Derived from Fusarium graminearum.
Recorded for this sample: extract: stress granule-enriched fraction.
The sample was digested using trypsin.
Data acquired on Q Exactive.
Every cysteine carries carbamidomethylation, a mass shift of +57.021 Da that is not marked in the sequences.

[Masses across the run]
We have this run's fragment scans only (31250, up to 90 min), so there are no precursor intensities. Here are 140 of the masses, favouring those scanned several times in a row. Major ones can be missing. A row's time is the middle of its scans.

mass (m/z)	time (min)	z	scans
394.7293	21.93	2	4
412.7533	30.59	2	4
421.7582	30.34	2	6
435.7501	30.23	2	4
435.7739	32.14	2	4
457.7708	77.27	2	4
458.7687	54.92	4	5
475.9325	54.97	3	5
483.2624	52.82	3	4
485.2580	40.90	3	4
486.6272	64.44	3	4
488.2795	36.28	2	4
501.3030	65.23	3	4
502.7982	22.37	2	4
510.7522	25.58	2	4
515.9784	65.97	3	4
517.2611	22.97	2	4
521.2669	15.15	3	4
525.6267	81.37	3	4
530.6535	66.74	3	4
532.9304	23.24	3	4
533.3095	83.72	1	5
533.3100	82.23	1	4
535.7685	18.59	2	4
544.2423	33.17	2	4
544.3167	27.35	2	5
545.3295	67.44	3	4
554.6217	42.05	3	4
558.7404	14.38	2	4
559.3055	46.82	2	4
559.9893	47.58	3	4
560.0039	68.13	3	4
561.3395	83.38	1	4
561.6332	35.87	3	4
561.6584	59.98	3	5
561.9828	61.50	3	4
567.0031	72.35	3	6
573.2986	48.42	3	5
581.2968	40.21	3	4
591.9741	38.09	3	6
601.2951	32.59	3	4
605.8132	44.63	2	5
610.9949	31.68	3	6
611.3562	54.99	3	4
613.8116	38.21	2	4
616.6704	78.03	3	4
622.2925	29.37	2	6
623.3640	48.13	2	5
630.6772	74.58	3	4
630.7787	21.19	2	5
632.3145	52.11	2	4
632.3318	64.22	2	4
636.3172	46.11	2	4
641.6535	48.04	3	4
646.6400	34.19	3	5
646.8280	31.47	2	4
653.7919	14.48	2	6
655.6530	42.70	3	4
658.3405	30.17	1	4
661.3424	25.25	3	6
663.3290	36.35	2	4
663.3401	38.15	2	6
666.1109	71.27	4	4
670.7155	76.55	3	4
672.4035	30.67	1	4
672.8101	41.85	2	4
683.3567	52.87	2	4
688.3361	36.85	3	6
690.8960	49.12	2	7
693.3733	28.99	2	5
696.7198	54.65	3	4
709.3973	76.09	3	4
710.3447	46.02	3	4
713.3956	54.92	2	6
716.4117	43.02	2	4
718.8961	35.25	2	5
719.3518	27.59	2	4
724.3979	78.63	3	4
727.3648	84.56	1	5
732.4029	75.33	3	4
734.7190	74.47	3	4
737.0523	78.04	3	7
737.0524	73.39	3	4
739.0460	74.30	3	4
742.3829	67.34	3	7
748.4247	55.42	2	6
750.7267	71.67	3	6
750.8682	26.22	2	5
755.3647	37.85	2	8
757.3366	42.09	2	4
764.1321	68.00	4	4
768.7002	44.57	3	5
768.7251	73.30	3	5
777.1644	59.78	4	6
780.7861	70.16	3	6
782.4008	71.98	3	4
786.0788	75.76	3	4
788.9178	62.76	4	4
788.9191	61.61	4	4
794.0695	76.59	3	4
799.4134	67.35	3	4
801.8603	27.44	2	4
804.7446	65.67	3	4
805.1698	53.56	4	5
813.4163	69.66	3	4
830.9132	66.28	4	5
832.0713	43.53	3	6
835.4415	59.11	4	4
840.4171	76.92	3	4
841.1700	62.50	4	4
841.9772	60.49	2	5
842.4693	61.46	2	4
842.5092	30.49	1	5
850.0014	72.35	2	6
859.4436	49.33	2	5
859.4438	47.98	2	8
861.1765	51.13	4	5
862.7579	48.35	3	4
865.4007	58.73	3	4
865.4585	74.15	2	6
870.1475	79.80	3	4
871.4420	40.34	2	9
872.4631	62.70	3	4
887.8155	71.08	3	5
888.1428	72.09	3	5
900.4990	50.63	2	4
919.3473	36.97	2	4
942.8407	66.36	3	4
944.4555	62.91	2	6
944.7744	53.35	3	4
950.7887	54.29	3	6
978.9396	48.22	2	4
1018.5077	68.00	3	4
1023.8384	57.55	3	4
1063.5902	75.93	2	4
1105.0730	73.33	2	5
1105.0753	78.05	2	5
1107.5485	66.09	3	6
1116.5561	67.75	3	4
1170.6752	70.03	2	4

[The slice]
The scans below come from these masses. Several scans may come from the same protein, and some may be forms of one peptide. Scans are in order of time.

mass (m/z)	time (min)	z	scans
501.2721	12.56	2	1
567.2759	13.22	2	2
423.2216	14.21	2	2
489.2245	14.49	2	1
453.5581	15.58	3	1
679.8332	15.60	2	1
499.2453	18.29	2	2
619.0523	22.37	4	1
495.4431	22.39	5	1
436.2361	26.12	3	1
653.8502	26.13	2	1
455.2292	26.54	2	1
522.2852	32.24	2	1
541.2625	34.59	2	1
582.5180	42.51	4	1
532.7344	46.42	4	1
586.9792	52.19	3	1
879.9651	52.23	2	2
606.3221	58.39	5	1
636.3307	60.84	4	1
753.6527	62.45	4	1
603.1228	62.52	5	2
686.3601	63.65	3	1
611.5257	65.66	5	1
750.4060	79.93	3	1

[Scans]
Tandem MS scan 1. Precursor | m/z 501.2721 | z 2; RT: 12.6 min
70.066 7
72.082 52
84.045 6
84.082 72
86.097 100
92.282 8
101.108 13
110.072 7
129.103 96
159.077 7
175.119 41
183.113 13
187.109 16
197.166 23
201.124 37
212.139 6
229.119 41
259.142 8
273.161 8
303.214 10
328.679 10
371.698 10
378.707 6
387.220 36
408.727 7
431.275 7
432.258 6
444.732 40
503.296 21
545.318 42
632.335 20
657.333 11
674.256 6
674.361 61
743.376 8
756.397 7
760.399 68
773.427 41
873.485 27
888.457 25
Proposed peptide: LDVENQKR
Probability: 0.99
Protein: Protein BCP1 (BCP1, Q4HZK7, Gibberella zeae)
Peak labels:
  72.082 imm(V)
  84.045 imm(E-H2O)
  84.082 imm(K-NH3)
  86.097 imm(L/I)
  101.108 imm(K)
  175.119 y1+
  201.124 a2+
  229.119 b2+
  273.161 y4++
  303.214 y2+
  328.679 y5-H2O++
  378.707 y6-NH3++
  387.220 y6++
  431.275 y3+
  444.732 y7++
  545.318 y4+
  657.333 y5-NH3+
  674.361 y5+
  756.397 y6-NH3+
  773.427 y6+
  888.457 y7+

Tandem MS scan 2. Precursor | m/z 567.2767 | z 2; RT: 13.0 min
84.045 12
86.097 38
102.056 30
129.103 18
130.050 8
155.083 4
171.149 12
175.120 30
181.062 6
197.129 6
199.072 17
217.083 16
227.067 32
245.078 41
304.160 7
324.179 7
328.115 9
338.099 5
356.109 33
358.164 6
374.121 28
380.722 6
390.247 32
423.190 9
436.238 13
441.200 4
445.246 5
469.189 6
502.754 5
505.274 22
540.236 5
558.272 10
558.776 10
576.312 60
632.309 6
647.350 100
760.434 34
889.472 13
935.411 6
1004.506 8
Proposed peptide: EDELAADSKR
Probability: 0.99
Protein: Protein BCP1 (BCP1, Q4HZK7, Gibberella zeae)
Peak labels:
  84.045 imm(E-H2O)
  86.097 imm(L/I)
  102.056 a1+
  175.120 y1+
  217.083 a2+
  227.067 b2-H2O+
  245.078 b2+
  324.179 y6++
  356.109 b3-H2O+
  358.164 internal-DEL
  374.121 b3+
  380.722 y7++
  390.247 y3+
  436.238 y8-H2O++
  445.246 y8++
  469.189 b4-H2O+
  502.754 y9++
  505.274 y4+
  540.236 b5-H2O+
  558.272 p-H2O++
  558.776 p-H2O++ isotope
  576.312 y5+
  647.350 y6+
  760.434 y7+
  889.472 y8+
  1004.506 y9+

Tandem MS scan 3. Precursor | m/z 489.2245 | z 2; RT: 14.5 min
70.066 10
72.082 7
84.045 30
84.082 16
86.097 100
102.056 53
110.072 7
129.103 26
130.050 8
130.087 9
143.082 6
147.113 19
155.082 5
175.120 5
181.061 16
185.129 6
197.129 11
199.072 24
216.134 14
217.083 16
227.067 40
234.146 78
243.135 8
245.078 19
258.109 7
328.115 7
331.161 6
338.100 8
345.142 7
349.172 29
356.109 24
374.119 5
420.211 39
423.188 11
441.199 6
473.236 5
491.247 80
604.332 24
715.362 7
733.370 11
Against scan 2, the neutral mass is about 156.10 Da lighter. The peaks in common include scan 2's b2+ and b3+. Moved by the same mass: scan 2's y3+ to 234.146 (y2+ here), y4+ to 349.172 (y3+ here), y5+ to 420.211 (y4+ here), y6+ to 491.247 (y5+ here), y7+ to 604.332 (y6+ here).
Proposed peptide: EDELAADSK
Probability: 0.99
Protein: Protein BCP1 (BCP1, Q4HZK7, Gibberella zeae)
Peak labels:
  84.045 imm(E-H2O)
  84.082 imm(K-NH3)
  86.097 imm(L/I)
  102.056 a1+
  129.103 y1-H2O+
  130.087 y1-NH3+
  143.082 internal-AA
  147.113 y1+
  185.129 internal-LA
  216.134 y2-H2O+
  217.083 a2+
  227.067 b2-H2O+
  234.146 y2+
  243.135 internal-EL
  245.078 b2+
  258.109 internal-AAD
  331.161 y3-H2O+
  345.142 internal-AADS
  349.172 y3+
  356.109 b3-H2O+
  374.119 b3+
  420.211 y4+
  473.236 y5-H2O+
  491.247 y5+
  604.332 y6+
  715.362 y7-H2O+
  733.370 y7+

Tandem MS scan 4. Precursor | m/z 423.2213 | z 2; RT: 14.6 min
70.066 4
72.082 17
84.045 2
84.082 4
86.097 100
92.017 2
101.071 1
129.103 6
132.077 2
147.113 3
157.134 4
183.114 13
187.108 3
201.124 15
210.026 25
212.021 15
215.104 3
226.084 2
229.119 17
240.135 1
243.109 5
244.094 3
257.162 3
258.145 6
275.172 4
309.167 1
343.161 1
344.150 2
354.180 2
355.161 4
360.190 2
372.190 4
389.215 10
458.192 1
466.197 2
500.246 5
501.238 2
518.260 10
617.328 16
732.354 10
Compared with scan 1, this peptide measures about 156.10 Da lighter. The peaks in common include scan 1's b2+. Shifted by that mass: scan 1's y2+ to 147.113 (y1+ here), y3+ to 275.172 (y2+ here), y4+ to 389.215 (y3+ here), y5+ to 518.260 (y4+ here), y6+ to 617.328 (y5+ here).
Proposed peptide: LDVENQK
Probability: 0.99
Protein: Protein BCP1 (BCP1, Q4HZK7, Gibberella zeae)
Peak labels:
  72.082 imm(V)
  84.045 imm(E-H2O)
  84.082 imm(K-NH3)
  86.097 imm(L/I)
  101.071 imm(Q)
  129.103 y1-H2O+
  147.113 y1+
  187.108 internal-DV-CO
  201.124 a2+
  215.104 internal-DV
  226.084 internal-EN-H2O
  229.119 b2+
  243.109 internal-NQ
  244.094 internal-EN
  257.162 y2-H2O+
  258.145 y2-NH3+
  275.172 y2+
  309.167 y5++
  343.161 internal-VEN
  372.190 y3-NH3+
  389.215 y3+
  458.192 internal-DVEN
  500.246 y4-H2O+
  518.260 y4+
  617.328 y5+
  732.354 y6+

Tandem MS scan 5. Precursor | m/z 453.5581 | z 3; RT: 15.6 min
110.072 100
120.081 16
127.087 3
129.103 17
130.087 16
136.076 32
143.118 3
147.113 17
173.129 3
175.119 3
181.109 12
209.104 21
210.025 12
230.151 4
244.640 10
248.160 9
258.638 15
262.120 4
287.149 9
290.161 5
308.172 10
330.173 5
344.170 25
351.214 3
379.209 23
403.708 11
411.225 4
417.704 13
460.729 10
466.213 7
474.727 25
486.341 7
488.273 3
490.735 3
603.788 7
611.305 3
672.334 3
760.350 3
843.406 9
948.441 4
Proposed peptide: HAVAHGNFNYTK
Probability: 0.99
Protein: Protein BCP1 (BCP1, Q4HZK7, Gibberella zeae)
Peak labels:
  110.072 imm(H)
  120.081 imm(F)
  129.103 y1-H2O+
  130.087 y1-NH3+
  136.076 imm(Y)
  147.113 y1+
  181.109 a2+
  209.104 b2+
  230.151 y2-H2O+
  248.160 y2+
  258.638 b5++
  262.120 internal-NF
  287.149 b6++
  290.161 b3-H2O+
  308.172 b3+
  344.170 b7++
  351.214 a4+
  379.209 b4+
  411.225 y3+
  417.704 b8++
  466.213 b9-NH3++
  474.727 b9++
  490.735 y8++
  611.305 y11++
  672.334 y5+
  843.406 y7+
  948.441 b9+

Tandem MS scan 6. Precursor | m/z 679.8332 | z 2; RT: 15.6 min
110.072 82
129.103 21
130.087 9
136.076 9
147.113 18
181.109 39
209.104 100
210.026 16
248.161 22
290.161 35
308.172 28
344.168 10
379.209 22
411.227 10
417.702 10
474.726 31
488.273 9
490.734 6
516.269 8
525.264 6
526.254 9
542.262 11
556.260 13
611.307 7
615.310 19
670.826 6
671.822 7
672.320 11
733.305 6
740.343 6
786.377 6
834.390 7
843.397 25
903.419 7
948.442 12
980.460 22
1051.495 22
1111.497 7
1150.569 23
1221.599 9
The same neutral mass as scan 5, in a different charge state and at about the same time. Recurring here: scan 5's b9+, b9++, y1+, y2+, y3+, y7+, y8++ and y11++.
Proposed peptide: HAVAHGNFNYTK
Probability: 0.99
Protein: Protein BCP1 (BCP1, Q4HZK7, Gibberella zeae)
Peak labels:
  110.072 imm(H)
  129.103 y1-H2O+
  130.087 y1-NH3+
  136.076 imm(Y)
  147.113 y1+
  181.109 a2+
  209.104 b2+
  248.161 y2+
  290.161 b3-H2O+
  308.172 b3+
  344.168 b7++
  379.209 b4+
  411.227 y3+
  417.702 b8++
  474.726 b9++
  488.273 a5+
  490.734 y8++
  516.269 b5+
  525.264 y4+
  526.254 y9++
  556.260 b10++
  611.307 y11++
  670.826 p-H2O++
  786.377 y6+
  834.390 b8+
  843.397 y7+
  948.442 b9+
  980.460 y8+
  1051.495 y9+
  1111.497 b10+
  1150.569 y10+
  1221.599 y11+

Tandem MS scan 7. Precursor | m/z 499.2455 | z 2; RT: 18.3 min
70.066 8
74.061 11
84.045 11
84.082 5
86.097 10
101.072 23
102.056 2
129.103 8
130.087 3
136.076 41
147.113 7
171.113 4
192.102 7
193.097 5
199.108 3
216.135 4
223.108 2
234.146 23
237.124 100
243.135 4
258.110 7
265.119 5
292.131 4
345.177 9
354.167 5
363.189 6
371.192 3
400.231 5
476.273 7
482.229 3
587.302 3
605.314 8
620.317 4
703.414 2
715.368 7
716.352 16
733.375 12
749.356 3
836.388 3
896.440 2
Proposed peptide: TYQELESK
Probability: 0.99
Protein: Protein BCP1 (BCP1, Q4HZK7, Gibberella zeae)
Peak labels:
  74.061 a1+
  84.045 imm(E-H2O)
  84.082 imm(K-NH3)
  86.097 imm(L/I)
  101.072 imm(Q)
  102.056 imm(E)
  129.103 y1-H2O+
  130.087 y1-NH3+
  136.076 imm(Y)
  147.113 y1+
  216.135 y2-H2O+
  234.146 y2+
  237.124 a2+
  243.135 internal-EL
  258.110 internal-QE
  265.119 b2+
  292.131 internal-YQ
  345.177 y3-H2O+
  363.189 y3+
  371.192 internal-QEL
  476.273 y4+
  587.302 y5-H2O+
  605.314 y5+
  715.368 y6-H2O+
  716.352 y6-NH3+
  733.375 y6+
  896.440 y7+

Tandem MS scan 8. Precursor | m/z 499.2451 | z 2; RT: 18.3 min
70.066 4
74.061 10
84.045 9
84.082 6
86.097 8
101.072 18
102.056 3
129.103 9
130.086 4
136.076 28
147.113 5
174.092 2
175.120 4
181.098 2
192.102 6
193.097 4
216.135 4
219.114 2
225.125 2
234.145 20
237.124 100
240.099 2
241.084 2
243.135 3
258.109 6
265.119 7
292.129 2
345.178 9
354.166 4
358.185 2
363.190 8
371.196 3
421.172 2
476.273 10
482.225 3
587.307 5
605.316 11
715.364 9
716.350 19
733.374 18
Same precursor as scan 7 and at about the same time. Shared peaks include scan 7's b2+, y1+, y2+, y3+, y4+, y5+ and y6+.
Proposed peptide: TYQELESK
Probability: 0.99
Protein: Protein BCP1 (BCP1, Q4HZK7, Gibberella zeae)
Peak labels:
  74.061 a1+
  84.045 imm(E-H2O)
  84.082 imm(K-NH3)
  86.097 imm(L/I)
  101.072 imm(Q)
  102.056 imm(E)
  129.103 y1-H2O+
  130.086 y1-NH3+
  136.076 imm(Y)
  147.113 y1+
  216.135 y2-H2O+
  225.125 internal-EL-H2O
  234.145 y2+
  237.124 a2+
  240.099 internal-QE-H2O
  243.135 internal-EL
  258.109 internal-QE
  265.119 b2+
  292.129 internal-YQ
  345.178 y3-H2O+
  358.185 y6-H2O++
  363.190 y3+
  371.196 internal-QEL
  421.172 internal-YQE
  476.273 y4+
  587.307 y5-H2O+
  605.316 y5+
  715.364 y6-H2O+
  716.350 y6-NH3+
  733.374 y6+

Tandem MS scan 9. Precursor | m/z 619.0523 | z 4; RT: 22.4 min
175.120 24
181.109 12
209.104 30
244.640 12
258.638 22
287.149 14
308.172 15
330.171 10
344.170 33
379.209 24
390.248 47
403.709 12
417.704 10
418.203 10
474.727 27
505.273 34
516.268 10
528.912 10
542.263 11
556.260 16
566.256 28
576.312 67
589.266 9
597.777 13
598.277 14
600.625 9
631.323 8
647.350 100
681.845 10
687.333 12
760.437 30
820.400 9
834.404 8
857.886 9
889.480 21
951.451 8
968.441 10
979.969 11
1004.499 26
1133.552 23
Against scan 5, the neutral mass is about 1114.53 Da heavier. The peaks in common include scan 5's b2+, b3+, b4+, b5++, b6++, b7++, b8++ and b9++.
Proposed peptide: HAVAHGNFNYTKEDELAADSKR
Probability: 0.99
Protein: Protein BCP1 (BCP1, Q4HZK7, Gibberella zeae)
Peak labels:
  175.120 y1+
  181.109 a2+
  209.104 b2+
  258.638 b5++
  287.149 b6++
  308.172 b3+
  344.170 b7++
  379.209 b4+
  390.248 y3+
  417.704 b8++
  418.203 b8++ isotope
  474.727 b9++
  505.273 y4+
  516.268 b5+
  528.912 b14+++
  542.263 y19++++
  556.260 b10++
  576.312 y5+
  597.777 b11-H2O++
  598.277 b11-H2O++ isotope
  631.323 y11++
  647.350 y6+
  681.845 y12++
  687.333 b7+
  760.437 y7+
  820.400 y14++
  834.404 b8+
  889.480 y8+
  1004.499 y9+
  1133.552 y10+

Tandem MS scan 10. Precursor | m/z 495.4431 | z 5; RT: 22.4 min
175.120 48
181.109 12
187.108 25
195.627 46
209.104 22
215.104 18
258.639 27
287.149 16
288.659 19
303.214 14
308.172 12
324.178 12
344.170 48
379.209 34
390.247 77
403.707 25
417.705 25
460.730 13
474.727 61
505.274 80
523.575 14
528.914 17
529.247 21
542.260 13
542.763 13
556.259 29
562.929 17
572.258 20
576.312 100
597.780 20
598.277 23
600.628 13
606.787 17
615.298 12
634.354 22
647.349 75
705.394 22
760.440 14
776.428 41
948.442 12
The same neutral mass as scan 9, at another charge and at about the same time. Recurring here: that scan's b10++, b14+++, y1+, y3+, y4+, y5+, y6+ and y7+.
Proposed peptide: HAVAHGNFNYTKEDELAADSKR
Probability: 0.99
Protein: Protein BCP1 (BCP1, Q4HZK7, Gibberella zeae)
Peak labels:
  175.120 y1+
  181.109 a2+
  195.627 y3++
  209.104 b2+
  258.639 b5++
  287.149 b6++
  288.659 y5++
  303.214 y2+
  308.172 b3+
  324.178 y6++
  344.170 b7++
  379.209 b4+
  390.247 y3+
  417.705 b8++
  474.727 b9++
  505.274 y4+
  528.914 b14+++
  529.247 b14+++ isotope
  556.259 b10++
  576.312 y5+
  597.780 b11-H2O++
  598.277 b11-H2O++ isotope
  606.787 b11++
  647.349 y6+
  760.440 y7+
  948.442 b9+

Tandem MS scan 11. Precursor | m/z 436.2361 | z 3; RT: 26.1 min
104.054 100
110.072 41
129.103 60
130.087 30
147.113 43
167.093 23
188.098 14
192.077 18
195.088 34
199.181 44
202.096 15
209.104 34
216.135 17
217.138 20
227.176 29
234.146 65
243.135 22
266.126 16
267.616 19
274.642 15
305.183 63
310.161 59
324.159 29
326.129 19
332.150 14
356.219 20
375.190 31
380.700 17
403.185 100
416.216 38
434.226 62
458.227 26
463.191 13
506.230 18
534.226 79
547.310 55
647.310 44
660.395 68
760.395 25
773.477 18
Proposed peptide: AHGHMILIEASK
Probability: 0.99
Protein: Protein BCP1 (BCP1, Q4HZK7, Gibberella zeae)
Peak labels:
  104.054 imm(M)
  110.072 imm(H)
  129.103 y1-H2O+
  130.087 y1-NH3+
  147.113 y1+
  167.093 internal-HG-CO
  195.088 internal-HG
  199.181 internal-IL-CO
  202.096 b4++
  209.104 b2+
  216.135 y2-H2O+
  227.176 internal-IL
  234.146 y2+
  243.135 internal-IE
  266.126 b3+
  267.616 b5++
  305.183 y3+
  324.159 b6++
  326.129 internal-GHM
  332.150 internal-HGH
  356.219 internal-LIE
  375.190 a4+
  380.700 b7++
  403.185 b4+
  416.216 y4-H2O+
  434.226 y4+
  463.191 internal-HGHM
  506.230 a5+
  534.226 b5+
  547.310 y5+
  647.310 b6+
  660.395 y6+
  760.395 b7+
  773.477 y7+

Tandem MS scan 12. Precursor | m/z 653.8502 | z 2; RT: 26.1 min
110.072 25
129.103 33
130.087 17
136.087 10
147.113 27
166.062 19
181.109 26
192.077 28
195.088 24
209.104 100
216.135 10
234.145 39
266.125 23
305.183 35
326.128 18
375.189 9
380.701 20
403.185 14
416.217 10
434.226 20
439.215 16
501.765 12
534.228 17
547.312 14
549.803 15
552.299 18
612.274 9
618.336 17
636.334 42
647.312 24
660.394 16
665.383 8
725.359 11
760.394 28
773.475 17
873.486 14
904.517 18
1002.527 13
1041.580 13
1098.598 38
The same neutral mass as scan 11, in a different charge state and at about the same time. Shared peaks include that scan's b7++, y1+, y2+, y3+, y4+, y5+, y6+ and y7+.
Proposed peptide: AHGHMILIEASK
Probability: 0.99
Protein: Protein BCP1 (BCP1, Q4HZK7, Gibberella zeae)
Peak labels:
  110.072 imm(H)
  129.103 y1-H2O+
  130.087 y1-NH3+
  147.113 y1+
  181.109 a2+
  195.088 internal-HG
  209.104 b2+
  216.135 y2-H2O+
  234.145 y2+
  266.125 b3+
  305.183 y3+
  326.128 internal-GHM
  375.189 a4+
  380.701 b7++
  403.185 b4+
  416.217 y4-H2O+
  434.226 y4+
  439.215 internal-GHMI
  501.765 b9++
  534.228 b5+
  547.312 y5+
  549.803 y10++
  618.336 y11++
  647.312 b6+
  660.394 y6+
  760.394 b7+
  773.475 y7+
  873.486 b8+
  904.517 y8+
  1002.527 b9+
  1041.580 y9+
  1098.598 y10+

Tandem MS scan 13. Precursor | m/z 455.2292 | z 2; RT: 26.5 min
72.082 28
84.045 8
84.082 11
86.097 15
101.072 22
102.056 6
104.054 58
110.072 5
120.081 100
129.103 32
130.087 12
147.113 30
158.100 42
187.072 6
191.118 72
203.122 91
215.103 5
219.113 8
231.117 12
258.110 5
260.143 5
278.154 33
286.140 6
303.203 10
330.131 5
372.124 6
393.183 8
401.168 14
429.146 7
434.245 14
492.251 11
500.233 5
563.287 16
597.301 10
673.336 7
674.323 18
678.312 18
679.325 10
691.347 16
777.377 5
Proposed peptide: AFQEMGVK
Probability: 0.99
Protein: Protein BCP1 (BCP1, Q4HZK7, Gibberella zeae)
Peak labels:
  72.082 imm(V)
  84.045 imm(E-H2O)
  84.082 imm(K-NH3)
  101.072 imm(Q)
  102.056 imm(E)
  104.054 imm(M)
  120.081 imm(F)
  129.103 y1-H2O+
  130.087 y1-NH3+
  147.113 y1+
  191.118 a2+
  219.113 b2+
  258.110 internal-QE
  303.203 y3+
  434.245 y4+
  563.287 y5+
  673.336 y6-H2O+
  674.323 y6-NH3+
  691.347 y6+

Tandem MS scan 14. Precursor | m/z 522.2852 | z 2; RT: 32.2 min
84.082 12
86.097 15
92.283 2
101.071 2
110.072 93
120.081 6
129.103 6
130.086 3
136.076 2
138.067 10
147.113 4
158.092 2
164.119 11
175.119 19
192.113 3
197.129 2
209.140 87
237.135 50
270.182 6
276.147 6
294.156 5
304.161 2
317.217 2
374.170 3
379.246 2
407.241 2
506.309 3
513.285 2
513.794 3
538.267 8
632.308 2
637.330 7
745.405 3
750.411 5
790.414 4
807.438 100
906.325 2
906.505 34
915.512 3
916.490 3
Proposed peptide: HVGLVFSER
Probability: 0.99
Protein: Protein BCP1 (BCP1, Q4HZK7, Gibberella zeae)
Peak labels:
  86.097 imm(L/I)
  110.072 imm(H)
  120.081 imm(F)
  158.092 y1-NH3+
  175.119 y1+
  209.140 a2+
  237.135 b2+
  270.182 internal-VGL
  276.147 b3-H2O+
  294.156 b3+
  304.161 y2+
  374.170 y3-NH3+
  379.246 a4+
  407.241 b4+
  506.309 b5+
  513.285 p-H2O++
  538.267 y4+
  637.330 y5+
  750.411 y6+
  790.414 y7-NH3+
  807.438 y7+
  906.505 y8+

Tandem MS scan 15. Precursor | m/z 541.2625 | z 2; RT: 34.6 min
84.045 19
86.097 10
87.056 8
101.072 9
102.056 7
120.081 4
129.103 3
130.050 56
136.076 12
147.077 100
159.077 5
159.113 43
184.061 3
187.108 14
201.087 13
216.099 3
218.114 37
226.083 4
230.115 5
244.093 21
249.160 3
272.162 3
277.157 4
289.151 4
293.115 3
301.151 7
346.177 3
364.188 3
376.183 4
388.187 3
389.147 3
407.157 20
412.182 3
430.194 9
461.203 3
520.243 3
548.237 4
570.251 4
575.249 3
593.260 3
Proposed peptide: SVNEYLSAAQ
Probability: 0.99
Protein: Protein BCP1 (BCP1, Q4HZK7, Gibberella zeae)
Peak labels:
  84.045 imm(E-H2O)
  86.097 imm(L/I)
  87.056 imm(N)
  101.072 imm(Q)
  102.056 imm(E)
  130.050 y1-NH3+
  136.076 imm(Y)
  147.077 y1+
  159.077 internal-SA
  159.113 a2+
  187.108 b2+
  201.087 y2-NH3+
  216.099 internal-NE-CO
  218.114 y2+
  226.083 internal-NE-H2O
  230.115 internal-SAA
  244.093 internal-NE
  249.160 internal-YL-CO
  272.162 internal-LSA
  277.157 internal-YL
  289.151 y3+
  293.115 internal-EY
  301.151 b3+
  346.177 internal-YLS-H2O
  364.188 internal-YLS
  376.183 y4+
  389.147 internal-NEY-H2O
  407.157 internal-NEY
  412.182 b4-H2O+
  430.194 b4+
  520.243 internal-NEYL
  575.249 b5-H2O+
  593.260 b5+

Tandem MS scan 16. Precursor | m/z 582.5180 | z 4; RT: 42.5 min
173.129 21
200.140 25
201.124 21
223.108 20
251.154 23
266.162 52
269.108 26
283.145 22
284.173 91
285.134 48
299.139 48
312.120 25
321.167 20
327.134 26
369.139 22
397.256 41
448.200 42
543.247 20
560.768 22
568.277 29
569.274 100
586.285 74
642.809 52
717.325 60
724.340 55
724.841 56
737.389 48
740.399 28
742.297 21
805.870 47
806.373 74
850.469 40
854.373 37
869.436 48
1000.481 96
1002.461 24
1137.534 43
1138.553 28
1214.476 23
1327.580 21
Proposed peptide: AKEEAGMYYFHMEDEVLHK
Probability: 0.99
Protein: Protein BCP1 (BCP1, Q4HZK7, Gibberella zeae)
Peak labels:
  200.140 b2+
  251.154 internal-LH
  266.162 y2-H2O+
  269.108 internal-HM
  284.173 y2+
  285.134 b6-NH3++
  299.139 internal-YY-CO
  327.134 internal-YY
  397.256 y3+
  448.200 internal-YFH
  568.277 b6-H2O+
  569.274 y9++
  586.285 b6+
  642.809 y10++
  717.325 b7+
  724.340 y11++
  724.841 y11++ isotope
  740.399 y6+
  805.870 y12++
  806.373 y12++ isotope
  869.436 y7+
  1000.481 y8+
  1137.534 y9+
  1327.580 b11+

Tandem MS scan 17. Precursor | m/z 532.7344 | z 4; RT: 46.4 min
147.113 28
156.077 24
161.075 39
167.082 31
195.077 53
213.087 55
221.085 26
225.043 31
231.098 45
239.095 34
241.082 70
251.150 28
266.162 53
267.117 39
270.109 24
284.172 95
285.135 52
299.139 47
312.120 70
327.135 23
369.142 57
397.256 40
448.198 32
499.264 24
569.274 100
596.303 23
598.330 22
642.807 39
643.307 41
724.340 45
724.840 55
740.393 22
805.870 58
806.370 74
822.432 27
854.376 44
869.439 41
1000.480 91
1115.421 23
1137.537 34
Compared with scan 16, this peptide measures about 199.13 Da lighter. Recurring here: that scan's y6+, y7+, y8+, y9+, y9++, y10++, y11++ and y12++.
Proposed peptide: EEAGMYYFHMEDEVLHK
Probability: 0.99
Protein: Protein BCP1 (BCP1, Q4HZK7, Gibberella zeae)
Peak labels:
  147.113 y1+
  231.098 a2+
  241.082 b2-H2O+
  251.150 internal-LH
  266.162 y2-H2O+
  284.172 y2+
  285.135 internal-FH
  299.139 internal-YY-CO
  312.120 b3-H2O+
  327.135 internal-YY
  369.142 b4-H2O+
  397.256 y3+
  448.198 internal-YFH
  569.274 y9++
  642.807 y10++
  643.307 y10++ isotope
  724.340 y11++
  724.840 y11++ isotope
  740.393 y6+
  805.870 y12++
  806.370 y12++ isotope
  869.439 y7+
  1000.480 y8+
  1137.537 y9+

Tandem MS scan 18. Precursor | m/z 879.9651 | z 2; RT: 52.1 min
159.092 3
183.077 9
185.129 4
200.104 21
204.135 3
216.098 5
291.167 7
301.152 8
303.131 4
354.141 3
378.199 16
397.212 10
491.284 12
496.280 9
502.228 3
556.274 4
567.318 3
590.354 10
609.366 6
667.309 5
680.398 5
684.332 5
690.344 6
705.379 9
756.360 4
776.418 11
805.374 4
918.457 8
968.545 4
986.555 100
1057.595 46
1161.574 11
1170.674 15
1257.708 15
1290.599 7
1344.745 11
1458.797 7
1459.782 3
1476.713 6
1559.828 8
Proposed peptide: AQTNSSLAPIADVLSSGK
Probability: 0.99
Protein: Protein BCP1 (BCP1, Q4HZK7, Gibberella zeae)
Peak labels:
  183.077 b2-NH3+
  185.129 internal-LA
  200.104 b2+
  204.135 y2+
  216.098 internal-TN
  291.167 y3+
  301.152 b3+
  303.131 internal-TNS
  378.199 y4+
  397.212 internal-PIAD
  491.284 y5+
  496.280 internal-PIADV
  502.228 b5+
  590.354 y6+
  609.366 internal-PIADVL
  684.332 b7-H2O+
  705.379 y7+
  756.360 b8-NH3+
  776.418 y8+
  968.545 y10-H2O+
  986.555 y10+
  1057.595 y11+
  1170.674 y12+
  1257.708 y13+
  1344.745 y14+
  1458.797 y15+
  1559.828 y16+

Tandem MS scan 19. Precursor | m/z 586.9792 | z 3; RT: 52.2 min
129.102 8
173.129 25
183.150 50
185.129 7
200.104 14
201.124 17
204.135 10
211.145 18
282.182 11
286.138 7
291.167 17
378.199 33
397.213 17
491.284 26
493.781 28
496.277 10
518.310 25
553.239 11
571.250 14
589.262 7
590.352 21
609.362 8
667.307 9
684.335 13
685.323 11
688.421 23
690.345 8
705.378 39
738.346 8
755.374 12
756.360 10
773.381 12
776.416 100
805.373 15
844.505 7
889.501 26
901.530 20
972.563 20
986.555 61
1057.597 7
The same neutral mass as scan 18, in a different charge state and at about the same time. The peaks in common include scan 18's y3+, y4+, y5+, y6+, y7+, y8+, y10+ and y11+.
Proposed peptide: AQTNSSLAPIADVLSSGK
Probability: 0.99
Protein: Protein BCP1 (BCP1, Q4HZK7, Gibberella zeae)
Peak labels:
  129.102 y1-H2O+
  183.150 internal-PI-CO
  185.129 internal-LA
  200.104 b2+
  204.135 y2+
  211.145 internal-PI
  282.182 internal-LAP
  286.138 internal-ADV
  291.167 y3+
  378.199 y4+
  491.284 y5+
  493.781 y10++
  496.277 internal-PIADV
  571.250 b6-H2O+
  589.262 b6+
  590.352 y6+
  609.362 internal-PIADVL
  684.335 b7-H2O+
  685.323 b7-NH3+
  705.378 y7+
  755.374 b8-H2O+
  756.360 b8-NH3+
  773.381 b8+
  776.416 y8+
  889.501 y9+
  986.555 y10+
  1057.597 y11+
Likely also present: SLAGGVGIPFVR/2 at m/z 586.84, with b2+ 201.124, y4+ 518.310, y6+ 688.421, y8+ 844.505, y9+ 901.530, y10+ 972.563

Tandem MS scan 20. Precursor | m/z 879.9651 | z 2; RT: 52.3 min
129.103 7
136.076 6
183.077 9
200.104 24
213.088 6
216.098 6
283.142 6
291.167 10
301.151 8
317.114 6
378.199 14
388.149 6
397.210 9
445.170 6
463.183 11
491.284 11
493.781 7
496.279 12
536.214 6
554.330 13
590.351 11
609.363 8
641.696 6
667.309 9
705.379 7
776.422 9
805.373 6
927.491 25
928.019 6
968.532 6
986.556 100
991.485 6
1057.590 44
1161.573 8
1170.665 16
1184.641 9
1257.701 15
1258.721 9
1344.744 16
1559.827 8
Same precursor as scan 18 and at about the same time. Recurring here: scan 18's y7+, y8+, y10+, y11+, y12+, y13+, y14+ and y16+.
Proposed peptide: AQTNSSLAPIADVLSSGK
Probability: 0.99
Protein: Protein BCP1 (BCP1, Q4HZK7, Gibberella zeae)
Peak labels:
  129.103 y1-H2O+
  183.077 b2-NH3+
  200.104 b2+
  216.098 internal-TN
  283.142 b3-H2O+
  291.167 y3+
  301.151 b3+
  378.199 y4+
  397.210 internal-PIAD
  491.284 y5+
  493.781 y10++
  496.279 internal-PIADV
  590.351 y6+
  609.363 internal-PIADVL
  705.379 y7+
  776.422 y8+
  968.532 y10-H2O+
  986.556 y10+
  1057.590 y11+
  1170.665 y12+
  1257.701 y13+
  1344.744 y14+
  1559.827 y16+

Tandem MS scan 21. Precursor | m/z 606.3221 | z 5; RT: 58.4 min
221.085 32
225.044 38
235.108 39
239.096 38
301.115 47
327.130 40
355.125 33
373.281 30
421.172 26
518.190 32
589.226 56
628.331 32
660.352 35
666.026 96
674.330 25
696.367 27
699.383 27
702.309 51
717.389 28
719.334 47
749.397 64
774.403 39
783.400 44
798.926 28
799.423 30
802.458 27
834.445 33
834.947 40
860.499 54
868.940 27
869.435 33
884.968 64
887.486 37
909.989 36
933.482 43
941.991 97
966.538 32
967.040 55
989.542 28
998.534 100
Proposed peptide: ANDAYALLTVLNTAVHQDKEPM(ox)KDIIK
Probability: 0.90
Protein: Protein BCP1 (BCP1, Q4HZK7, Gibberella zeae)
Peak labels:
  235.108 internal-AY
  301.115 b3+
  355.125 b4-NH3+
  373.281 y3+
  421.172 internal-DAYA
  518.190 b5-NH3+
  589.226 b6-NH3+
  628.331 y16+++
  666.026 y17+++
  702.309 b7-NH3+
  717.389 y12-CH4SO++
  719.334 b7+
  749.397 y12++
  798.926 y13++
  799.423 y13++ isotope
  834.445 b16++
  834.947 b16++ isotope
  860.499 y7+
  884.968 y15++
  909.989 y16-CH4SO++
  933.482 b9+
  941.991 y16++
  966.538 y17-CH4SO++
  967.040 y17-CH4SO++ isotope
  989.542 y8+
  998.534 y17++

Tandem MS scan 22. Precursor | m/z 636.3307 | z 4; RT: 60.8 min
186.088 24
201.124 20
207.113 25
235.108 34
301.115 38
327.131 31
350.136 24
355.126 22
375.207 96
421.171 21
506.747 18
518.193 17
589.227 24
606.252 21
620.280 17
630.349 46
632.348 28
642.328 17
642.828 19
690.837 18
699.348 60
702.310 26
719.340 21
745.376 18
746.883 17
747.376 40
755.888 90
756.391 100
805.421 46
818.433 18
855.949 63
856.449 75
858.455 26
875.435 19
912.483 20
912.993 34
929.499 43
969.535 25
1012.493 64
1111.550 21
Against scan 21, this peptide measures about 485.28 Da lighter. The peaks in common include that scan's b3+ and b7+. Shifted by that mass, divided by the ion's charge: scan 21's y12++ to 506.747 (y8++ here), y15++ to 642.328 (y11++ here), y16++ to 699.348 (y12++ here), y17++ to 755.888 (y13++ here).
Proposed peptide: ANDAYALLTVLNTAVHQDKEPMK
Probability: 0.99
Protein: Protein BCP1 (BCP1, Q4HZK7, Gibberella zeae)
Peak labels:
  186.088 b2+
  201.124 internal-TV
  207.113 internal-AY-CO
  235.108 internal-AY
  301.115 b3+
  350.136 internal-DAY
  355.126 b4-NH3+
  375.207 y3+
  421.171 internal-DAYA
  506.747 y8++
  518.193 b5-NH3+
  589.227 b6-NH3+
  606.252 b6+
  632.348 y5+
  642.328 y11++
  642.828 y11++ isotope
  690.837 y12-NH3++
  699.348 y12++
  702.310 b7-NH3+
  719.340 b7+
  746.883 y13-H2O++
  747.376 y6+
  755.888 y13++
  756.391 y13++ isotope
  805.421 y14++
  855.949 y15++
  856.449 y15++ isotope
  875.435 y7+
  912.483 y16++
  912.993 y16++ isotope
  1012.493 y8+
  1111.550 y9+

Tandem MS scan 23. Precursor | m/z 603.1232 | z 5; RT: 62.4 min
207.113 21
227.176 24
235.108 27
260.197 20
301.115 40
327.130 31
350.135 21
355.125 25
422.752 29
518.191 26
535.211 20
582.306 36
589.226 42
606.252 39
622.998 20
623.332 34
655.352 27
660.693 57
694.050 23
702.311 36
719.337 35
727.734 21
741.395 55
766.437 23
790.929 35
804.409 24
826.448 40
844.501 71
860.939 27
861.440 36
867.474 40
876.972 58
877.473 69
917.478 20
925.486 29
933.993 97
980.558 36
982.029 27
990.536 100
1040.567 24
Compared with scan 21, the neutral mass is about 15.99 Da lighter. The peaks in common include scan 21's b3+ and b7+. Moved by the same mass, divided by the ion's charge: scan 21's y7+ to 844.501, y12++ to 741.395, y13++ to 790.929, y15++ to 876.972, y16++ to 933.993.
Proposed peptide: ANDAYALLTVLNTAVHQDKEPMKDIIK
Probability: 0.90
Protein: Protein BCP1 (BCP1, Q4HZK7, Gibberella zeae)
Peak labels:
  207.113 internal-AY-CO
  227.176 internal-LL
  235.108 internal-AY
  260.197 y2+
  301.115 b3+
  350.135 internal-DAY
  355.125 b4-NH3+
  422.752 y7++
  518.191 b5-NH3+
  535.211 b5+
  589.226 b6-NH3+
  606.252 b6+
  622.998 y16+++
  623.332 y16+++ isotope
  660.693 y17+++
  702.311 b7-NH3+
  719.337 b7+
  741.395 y12++
  790.929 y13++
  826.448 y14++
  844.501 y7+
  876.972 y15++
  877.473 y15++ isotope
  925.486 y16-NH3++
  933.993 y16++
  982.029 y17-NH3++
  990.536 y17++

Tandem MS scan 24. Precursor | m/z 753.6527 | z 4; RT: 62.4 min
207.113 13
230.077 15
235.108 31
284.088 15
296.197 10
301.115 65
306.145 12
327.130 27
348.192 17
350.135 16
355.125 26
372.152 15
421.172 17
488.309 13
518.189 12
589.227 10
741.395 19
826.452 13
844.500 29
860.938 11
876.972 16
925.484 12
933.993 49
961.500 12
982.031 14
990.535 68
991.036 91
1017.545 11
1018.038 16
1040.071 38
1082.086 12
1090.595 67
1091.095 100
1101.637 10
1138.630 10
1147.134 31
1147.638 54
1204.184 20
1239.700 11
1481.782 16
Same neutral mass as scan 23, at another charge and at about the same time. The peaks in common include that scan's b3+, y7+, y12++, y14++, y15++, y16++ and y17++.
Proposed peptide: ANDAYALLTVLNTAVHQDKEPMKDIIK
Probability: 0.98
Protein: Protein BCP1 (BCP1, Q4HZK7, Gibberella zeae)
Peak labels:
  207.113 internal-AY-CO
  230.077 internal-ND
  235.108 internal-AY
  284.088 b3-NH3+
  301.115 b3+
  306.145 internal-AYA
  348.192 internal-YAL
  350.135 internal-DAY
  355.125 b4-NH3+
  372.152 b4+
  421.172 internal-DAYA
  488.309 y4+
  518.189 b5-NH3+
  589.227 b6-NH3+
  741.395 y12++
  826.452 y14++
  844.500 y7+
  876.972 y15++
  925.484 y16-NH3++
  933.993 y16++
  982.031 y17-NH3++
  990.535 y17++
  991.036 y17++ isotope
  1040.071 y18++
  1082.086 y19-NH3++
  1090.595 y19++
  1091.095 y19++ isotope
  1101.637 y9+
  1138.630 y20-NH3++
  1147.134 y20++
  1147.638 y20++ isotope
  1481.782 y12+

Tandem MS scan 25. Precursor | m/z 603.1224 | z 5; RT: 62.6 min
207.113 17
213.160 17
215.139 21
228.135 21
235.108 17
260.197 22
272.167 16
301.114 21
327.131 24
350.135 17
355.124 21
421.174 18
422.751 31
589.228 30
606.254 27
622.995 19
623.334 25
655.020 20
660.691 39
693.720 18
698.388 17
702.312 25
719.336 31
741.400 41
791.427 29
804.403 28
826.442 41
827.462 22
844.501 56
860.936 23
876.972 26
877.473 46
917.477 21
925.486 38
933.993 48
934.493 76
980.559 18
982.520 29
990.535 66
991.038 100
The same precursor as scan 23 and at about the same time. Recurring here: that scan's y7++, y12++, y14++, y15++, y16++, y16+++, y17++ and y17+++.
Proposed peptide: ANDAYALLTVLNTAVHQDKEPMKDIIK
Probability: 0.90
Protein: Protein BCP1 (BCP1, Q4HZK7, Gibberella zeae)
Peak labels:
  207.113 internal-AY-CO
  213.160 internal-VL
  215.139 internal-LT
  228.135 internal-LN
  235.108 internal-AY
  260.197 y2+
  301.114 b3+
  350.135 internal-DAY
  355.124 b4-NH3+
  421.174 internal-DAYA
  422.751 y7++
  589.228 b6-NH3+
  606.254 b6+
  622.995 y16+++
  623.334 y16+++ isotope
  660.691 y17+++
  693.720 y18+++
  698.388 internal-PMKDII
  702.312 b7-NH3+
  719.336 b7+
  741.400 y12++
  826.442 y14++
  827.462 y7-NH3+
  844.501 y7+
  876.972 y15++
  877.473 y15++ isotope
  925.486 y16-NH3++
  933.993 y16++
  934.493 y16++ isotope
  990.535 y17++
  991.038 y17++ isotope

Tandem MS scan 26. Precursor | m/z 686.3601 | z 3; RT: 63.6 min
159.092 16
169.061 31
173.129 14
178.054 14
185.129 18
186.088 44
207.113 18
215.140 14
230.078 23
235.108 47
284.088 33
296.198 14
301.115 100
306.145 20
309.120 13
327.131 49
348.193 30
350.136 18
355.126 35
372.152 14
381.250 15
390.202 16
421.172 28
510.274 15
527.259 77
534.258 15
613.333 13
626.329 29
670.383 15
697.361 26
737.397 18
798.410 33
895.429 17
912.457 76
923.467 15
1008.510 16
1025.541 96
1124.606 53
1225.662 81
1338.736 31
Against scan 22, the neutral mass is about 485.24 Da lighter. The peaks in common include that scan's b2+ and b3+. Shifted by that mass, divided by the ion's charge: that scan's y7+ to 390.202 (y3+ here), y8+ to 527.259 (y4+ here), y9+ to 626.329 (y5+ here), y15++ to 613.333 (y11++ here).
Proposed peptide: ANDAYALLTVLNTAVHQDK
Probability: 0.99
Protein: Protein BCP1 (BCP1, Q4HZK7, Gibberella zeae)
Peak labels:
  169.061 b2-NH3+
  185.129 internal-AL
  186.088 b2+
  207.113 internal-AY-CO
  215.140 internal-LT
  230.078 internal-ND
  235.108 internal-AY
  284.088 b3-NH3+
  301.115 b3+
  306.145 internal-AYA
  348.193 internal-YAL
  350.136 internal-DAY
  355.126 b4-NH3+
  372.152 b4+
  390.202 y3+
  421.172 internal-DAYA
  527.259 y4+
  613.333 y11++
  626.329 y5+
  697.361 y6+
  798.410 y7+
  895.429 y8-NH3+
  912.457 y8+
  1008.510 y9-NH3+
  1025.541 y9+
  1124.606 y10+
  1225.662 y11+
  1338.736 y12+

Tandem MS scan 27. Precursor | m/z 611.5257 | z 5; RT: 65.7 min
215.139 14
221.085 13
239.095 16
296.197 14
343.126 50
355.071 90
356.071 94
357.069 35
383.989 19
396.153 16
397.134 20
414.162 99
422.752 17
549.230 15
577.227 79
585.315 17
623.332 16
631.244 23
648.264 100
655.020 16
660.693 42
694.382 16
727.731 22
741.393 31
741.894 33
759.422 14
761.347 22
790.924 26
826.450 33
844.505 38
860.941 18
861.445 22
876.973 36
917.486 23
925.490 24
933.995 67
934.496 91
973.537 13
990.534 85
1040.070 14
Compared with scan 24, this peptide measures about 42.01 Da heavier. The peaks in common include that scan's y7+, y12++, y14++, y15++, y16++, y17++ and y18++. Moved by the same mass: that scan's b3+ to 343.126, b4+ to 414.162.
Proposed peptide: (ac)-ANDAYALLTVLNTAVHQDKEPMKDIIK
Probability: 0.85
Alternatives: something else [0.15]
Protein: Protein BCP1 (BCP1, Q4HZK7, Gibberella zeae)
Peak labels:
  215.139 internal-LT
  343.126 b3+
  396.153 b4-H2O+
  397.134 b4-NH3+
  414.162 b4+
  422.752 y7++
  549.230 a5+
  577.227 b5+
  631.244 b6-NH3+
  648.264 b6+
  660.693 y17+++
  741.393 y12++
  741.894 y12++ isotope
  761.347 b7+
  790.924 y13++
  826.450 y14++
  844.505 y7+
  876.973 y15++
  925.490 y16-NH3++
  933.995 y16++
  934.496 y16++ isotope
  973.537 y8+
  990.534 y17++
  1040.070 y18++

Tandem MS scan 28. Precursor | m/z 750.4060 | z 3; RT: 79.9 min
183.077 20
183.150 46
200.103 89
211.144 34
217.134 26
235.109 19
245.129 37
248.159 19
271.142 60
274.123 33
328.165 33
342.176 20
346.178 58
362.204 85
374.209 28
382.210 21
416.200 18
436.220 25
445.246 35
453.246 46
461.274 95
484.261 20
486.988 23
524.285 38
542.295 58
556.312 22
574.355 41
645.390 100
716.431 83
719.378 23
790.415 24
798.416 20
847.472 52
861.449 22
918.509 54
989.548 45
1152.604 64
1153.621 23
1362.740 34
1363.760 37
Proposed peptide: AQAASLPFTPIYAAMAAIVNTK
Probability: 0.99
Protein: Pre-mRNA-splicing factor CWC22 (FUG_LOCUS122155, A0A2H3HM12, Gibberella zeae)
Peak labels:
  183.077 b2-NH3+
  183.150 internal-LP-CO
  200.103 b2+
  211.144 internal-LP
  217.134 internal-PF-CO
  235.109 internal-YA
  245.129 internal-PF
  248.159 y2+
  271.142 b3+
  274.123 internal-AAM
  328.165 internal-PFT-H2O
  342.176 b4+
  346.178 internal-PFT
  362.204 y3+
  374.209 internal-PIY
  445.246 internal-SLPF
  461.274 y4+
  524.285 b6-H2O+
  542.295 b6+
  556.312 internal-PFTPI
  574.355 y5+
  645.390 y6+
  716.431 y7+
  719.378 internal-PFTPIY
  847.472 y8+
  918.509 y9+
  989.548 y10+
  1152.604 y11+
  1362.740 y13+

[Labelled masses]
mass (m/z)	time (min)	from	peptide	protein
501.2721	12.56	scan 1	LDVENQKR	BCP1
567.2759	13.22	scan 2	EDELAADSKR	BCP1
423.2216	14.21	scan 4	LDVENQK	BCP1
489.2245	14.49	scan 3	EDELAADSK	BCP1
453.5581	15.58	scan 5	HAVAHGNFNYTK	BCP1
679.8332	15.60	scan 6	HAVAHGNFNYTK	BCP1
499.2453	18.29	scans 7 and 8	TYQELESK	BCP1
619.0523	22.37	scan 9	HAVAHGNFNYTKEDELAADSKR	BCP1
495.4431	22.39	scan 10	HAVAHGNFNYTKEDELAADSKR	BCP1
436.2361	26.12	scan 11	AHGHMILIEASK	BCP1
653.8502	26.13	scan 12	AHGHMILIEASK	BCP1
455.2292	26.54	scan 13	AFQEMGVK	BCP1
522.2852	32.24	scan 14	HVGLVFSER	BCP1
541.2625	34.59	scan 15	SVNEYLSAAQ	BCP1
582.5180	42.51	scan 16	AKEEAGMYYFHMEDEVLHK	BCP1
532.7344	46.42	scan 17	EEAGMYYFHMEDEVLHK	BCP1
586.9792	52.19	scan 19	AQTNSSLAPIADVLSSGK	BCP1
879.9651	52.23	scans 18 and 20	AQTNSSLAPIADVLSSGK	BCP1
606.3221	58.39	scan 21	ANDAYALLTVLNTAVHQDKEPM(ox)KDIIK	BCP1
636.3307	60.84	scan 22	ANDAYALLTVLNTAVHQDKEPMK	BCP1
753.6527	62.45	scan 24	ANDAYALLTVLNTAVHQDKEPMKDIIK	BCP1
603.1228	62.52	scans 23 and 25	ANDAYALLTVLNTAVHQDKEPMKDIIK	BCP1
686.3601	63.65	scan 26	ANDAYALLTVLNTAVHQDK	BCP1
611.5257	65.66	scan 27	(ac)-ANDAYALLTVLNTAVHQDKEPMKDIIK	BCP1
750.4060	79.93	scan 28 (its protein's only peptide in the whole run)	AQAASLPFTPIYAAMAAIVNTK	Pre-mRNA-splicing factor CWC22 (A0A2H3HM12) (rests on one peptide)

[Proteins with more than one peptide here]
- Scans 1, 2, 3, 4, 5, 6, 7, 8, 9, 10, 11, 12, 13, 14, 15, 16, 17, 18, 19, 20, 21, 22, 23, 24, 25, 26 and 27: 17 peptides of Protein BCP1 (BCP1, Q4HZK7, Gibberella zeae). These scans cover residues 92-118, 124-150, 191-206, 209-269 and 276-285 of its 285 residues.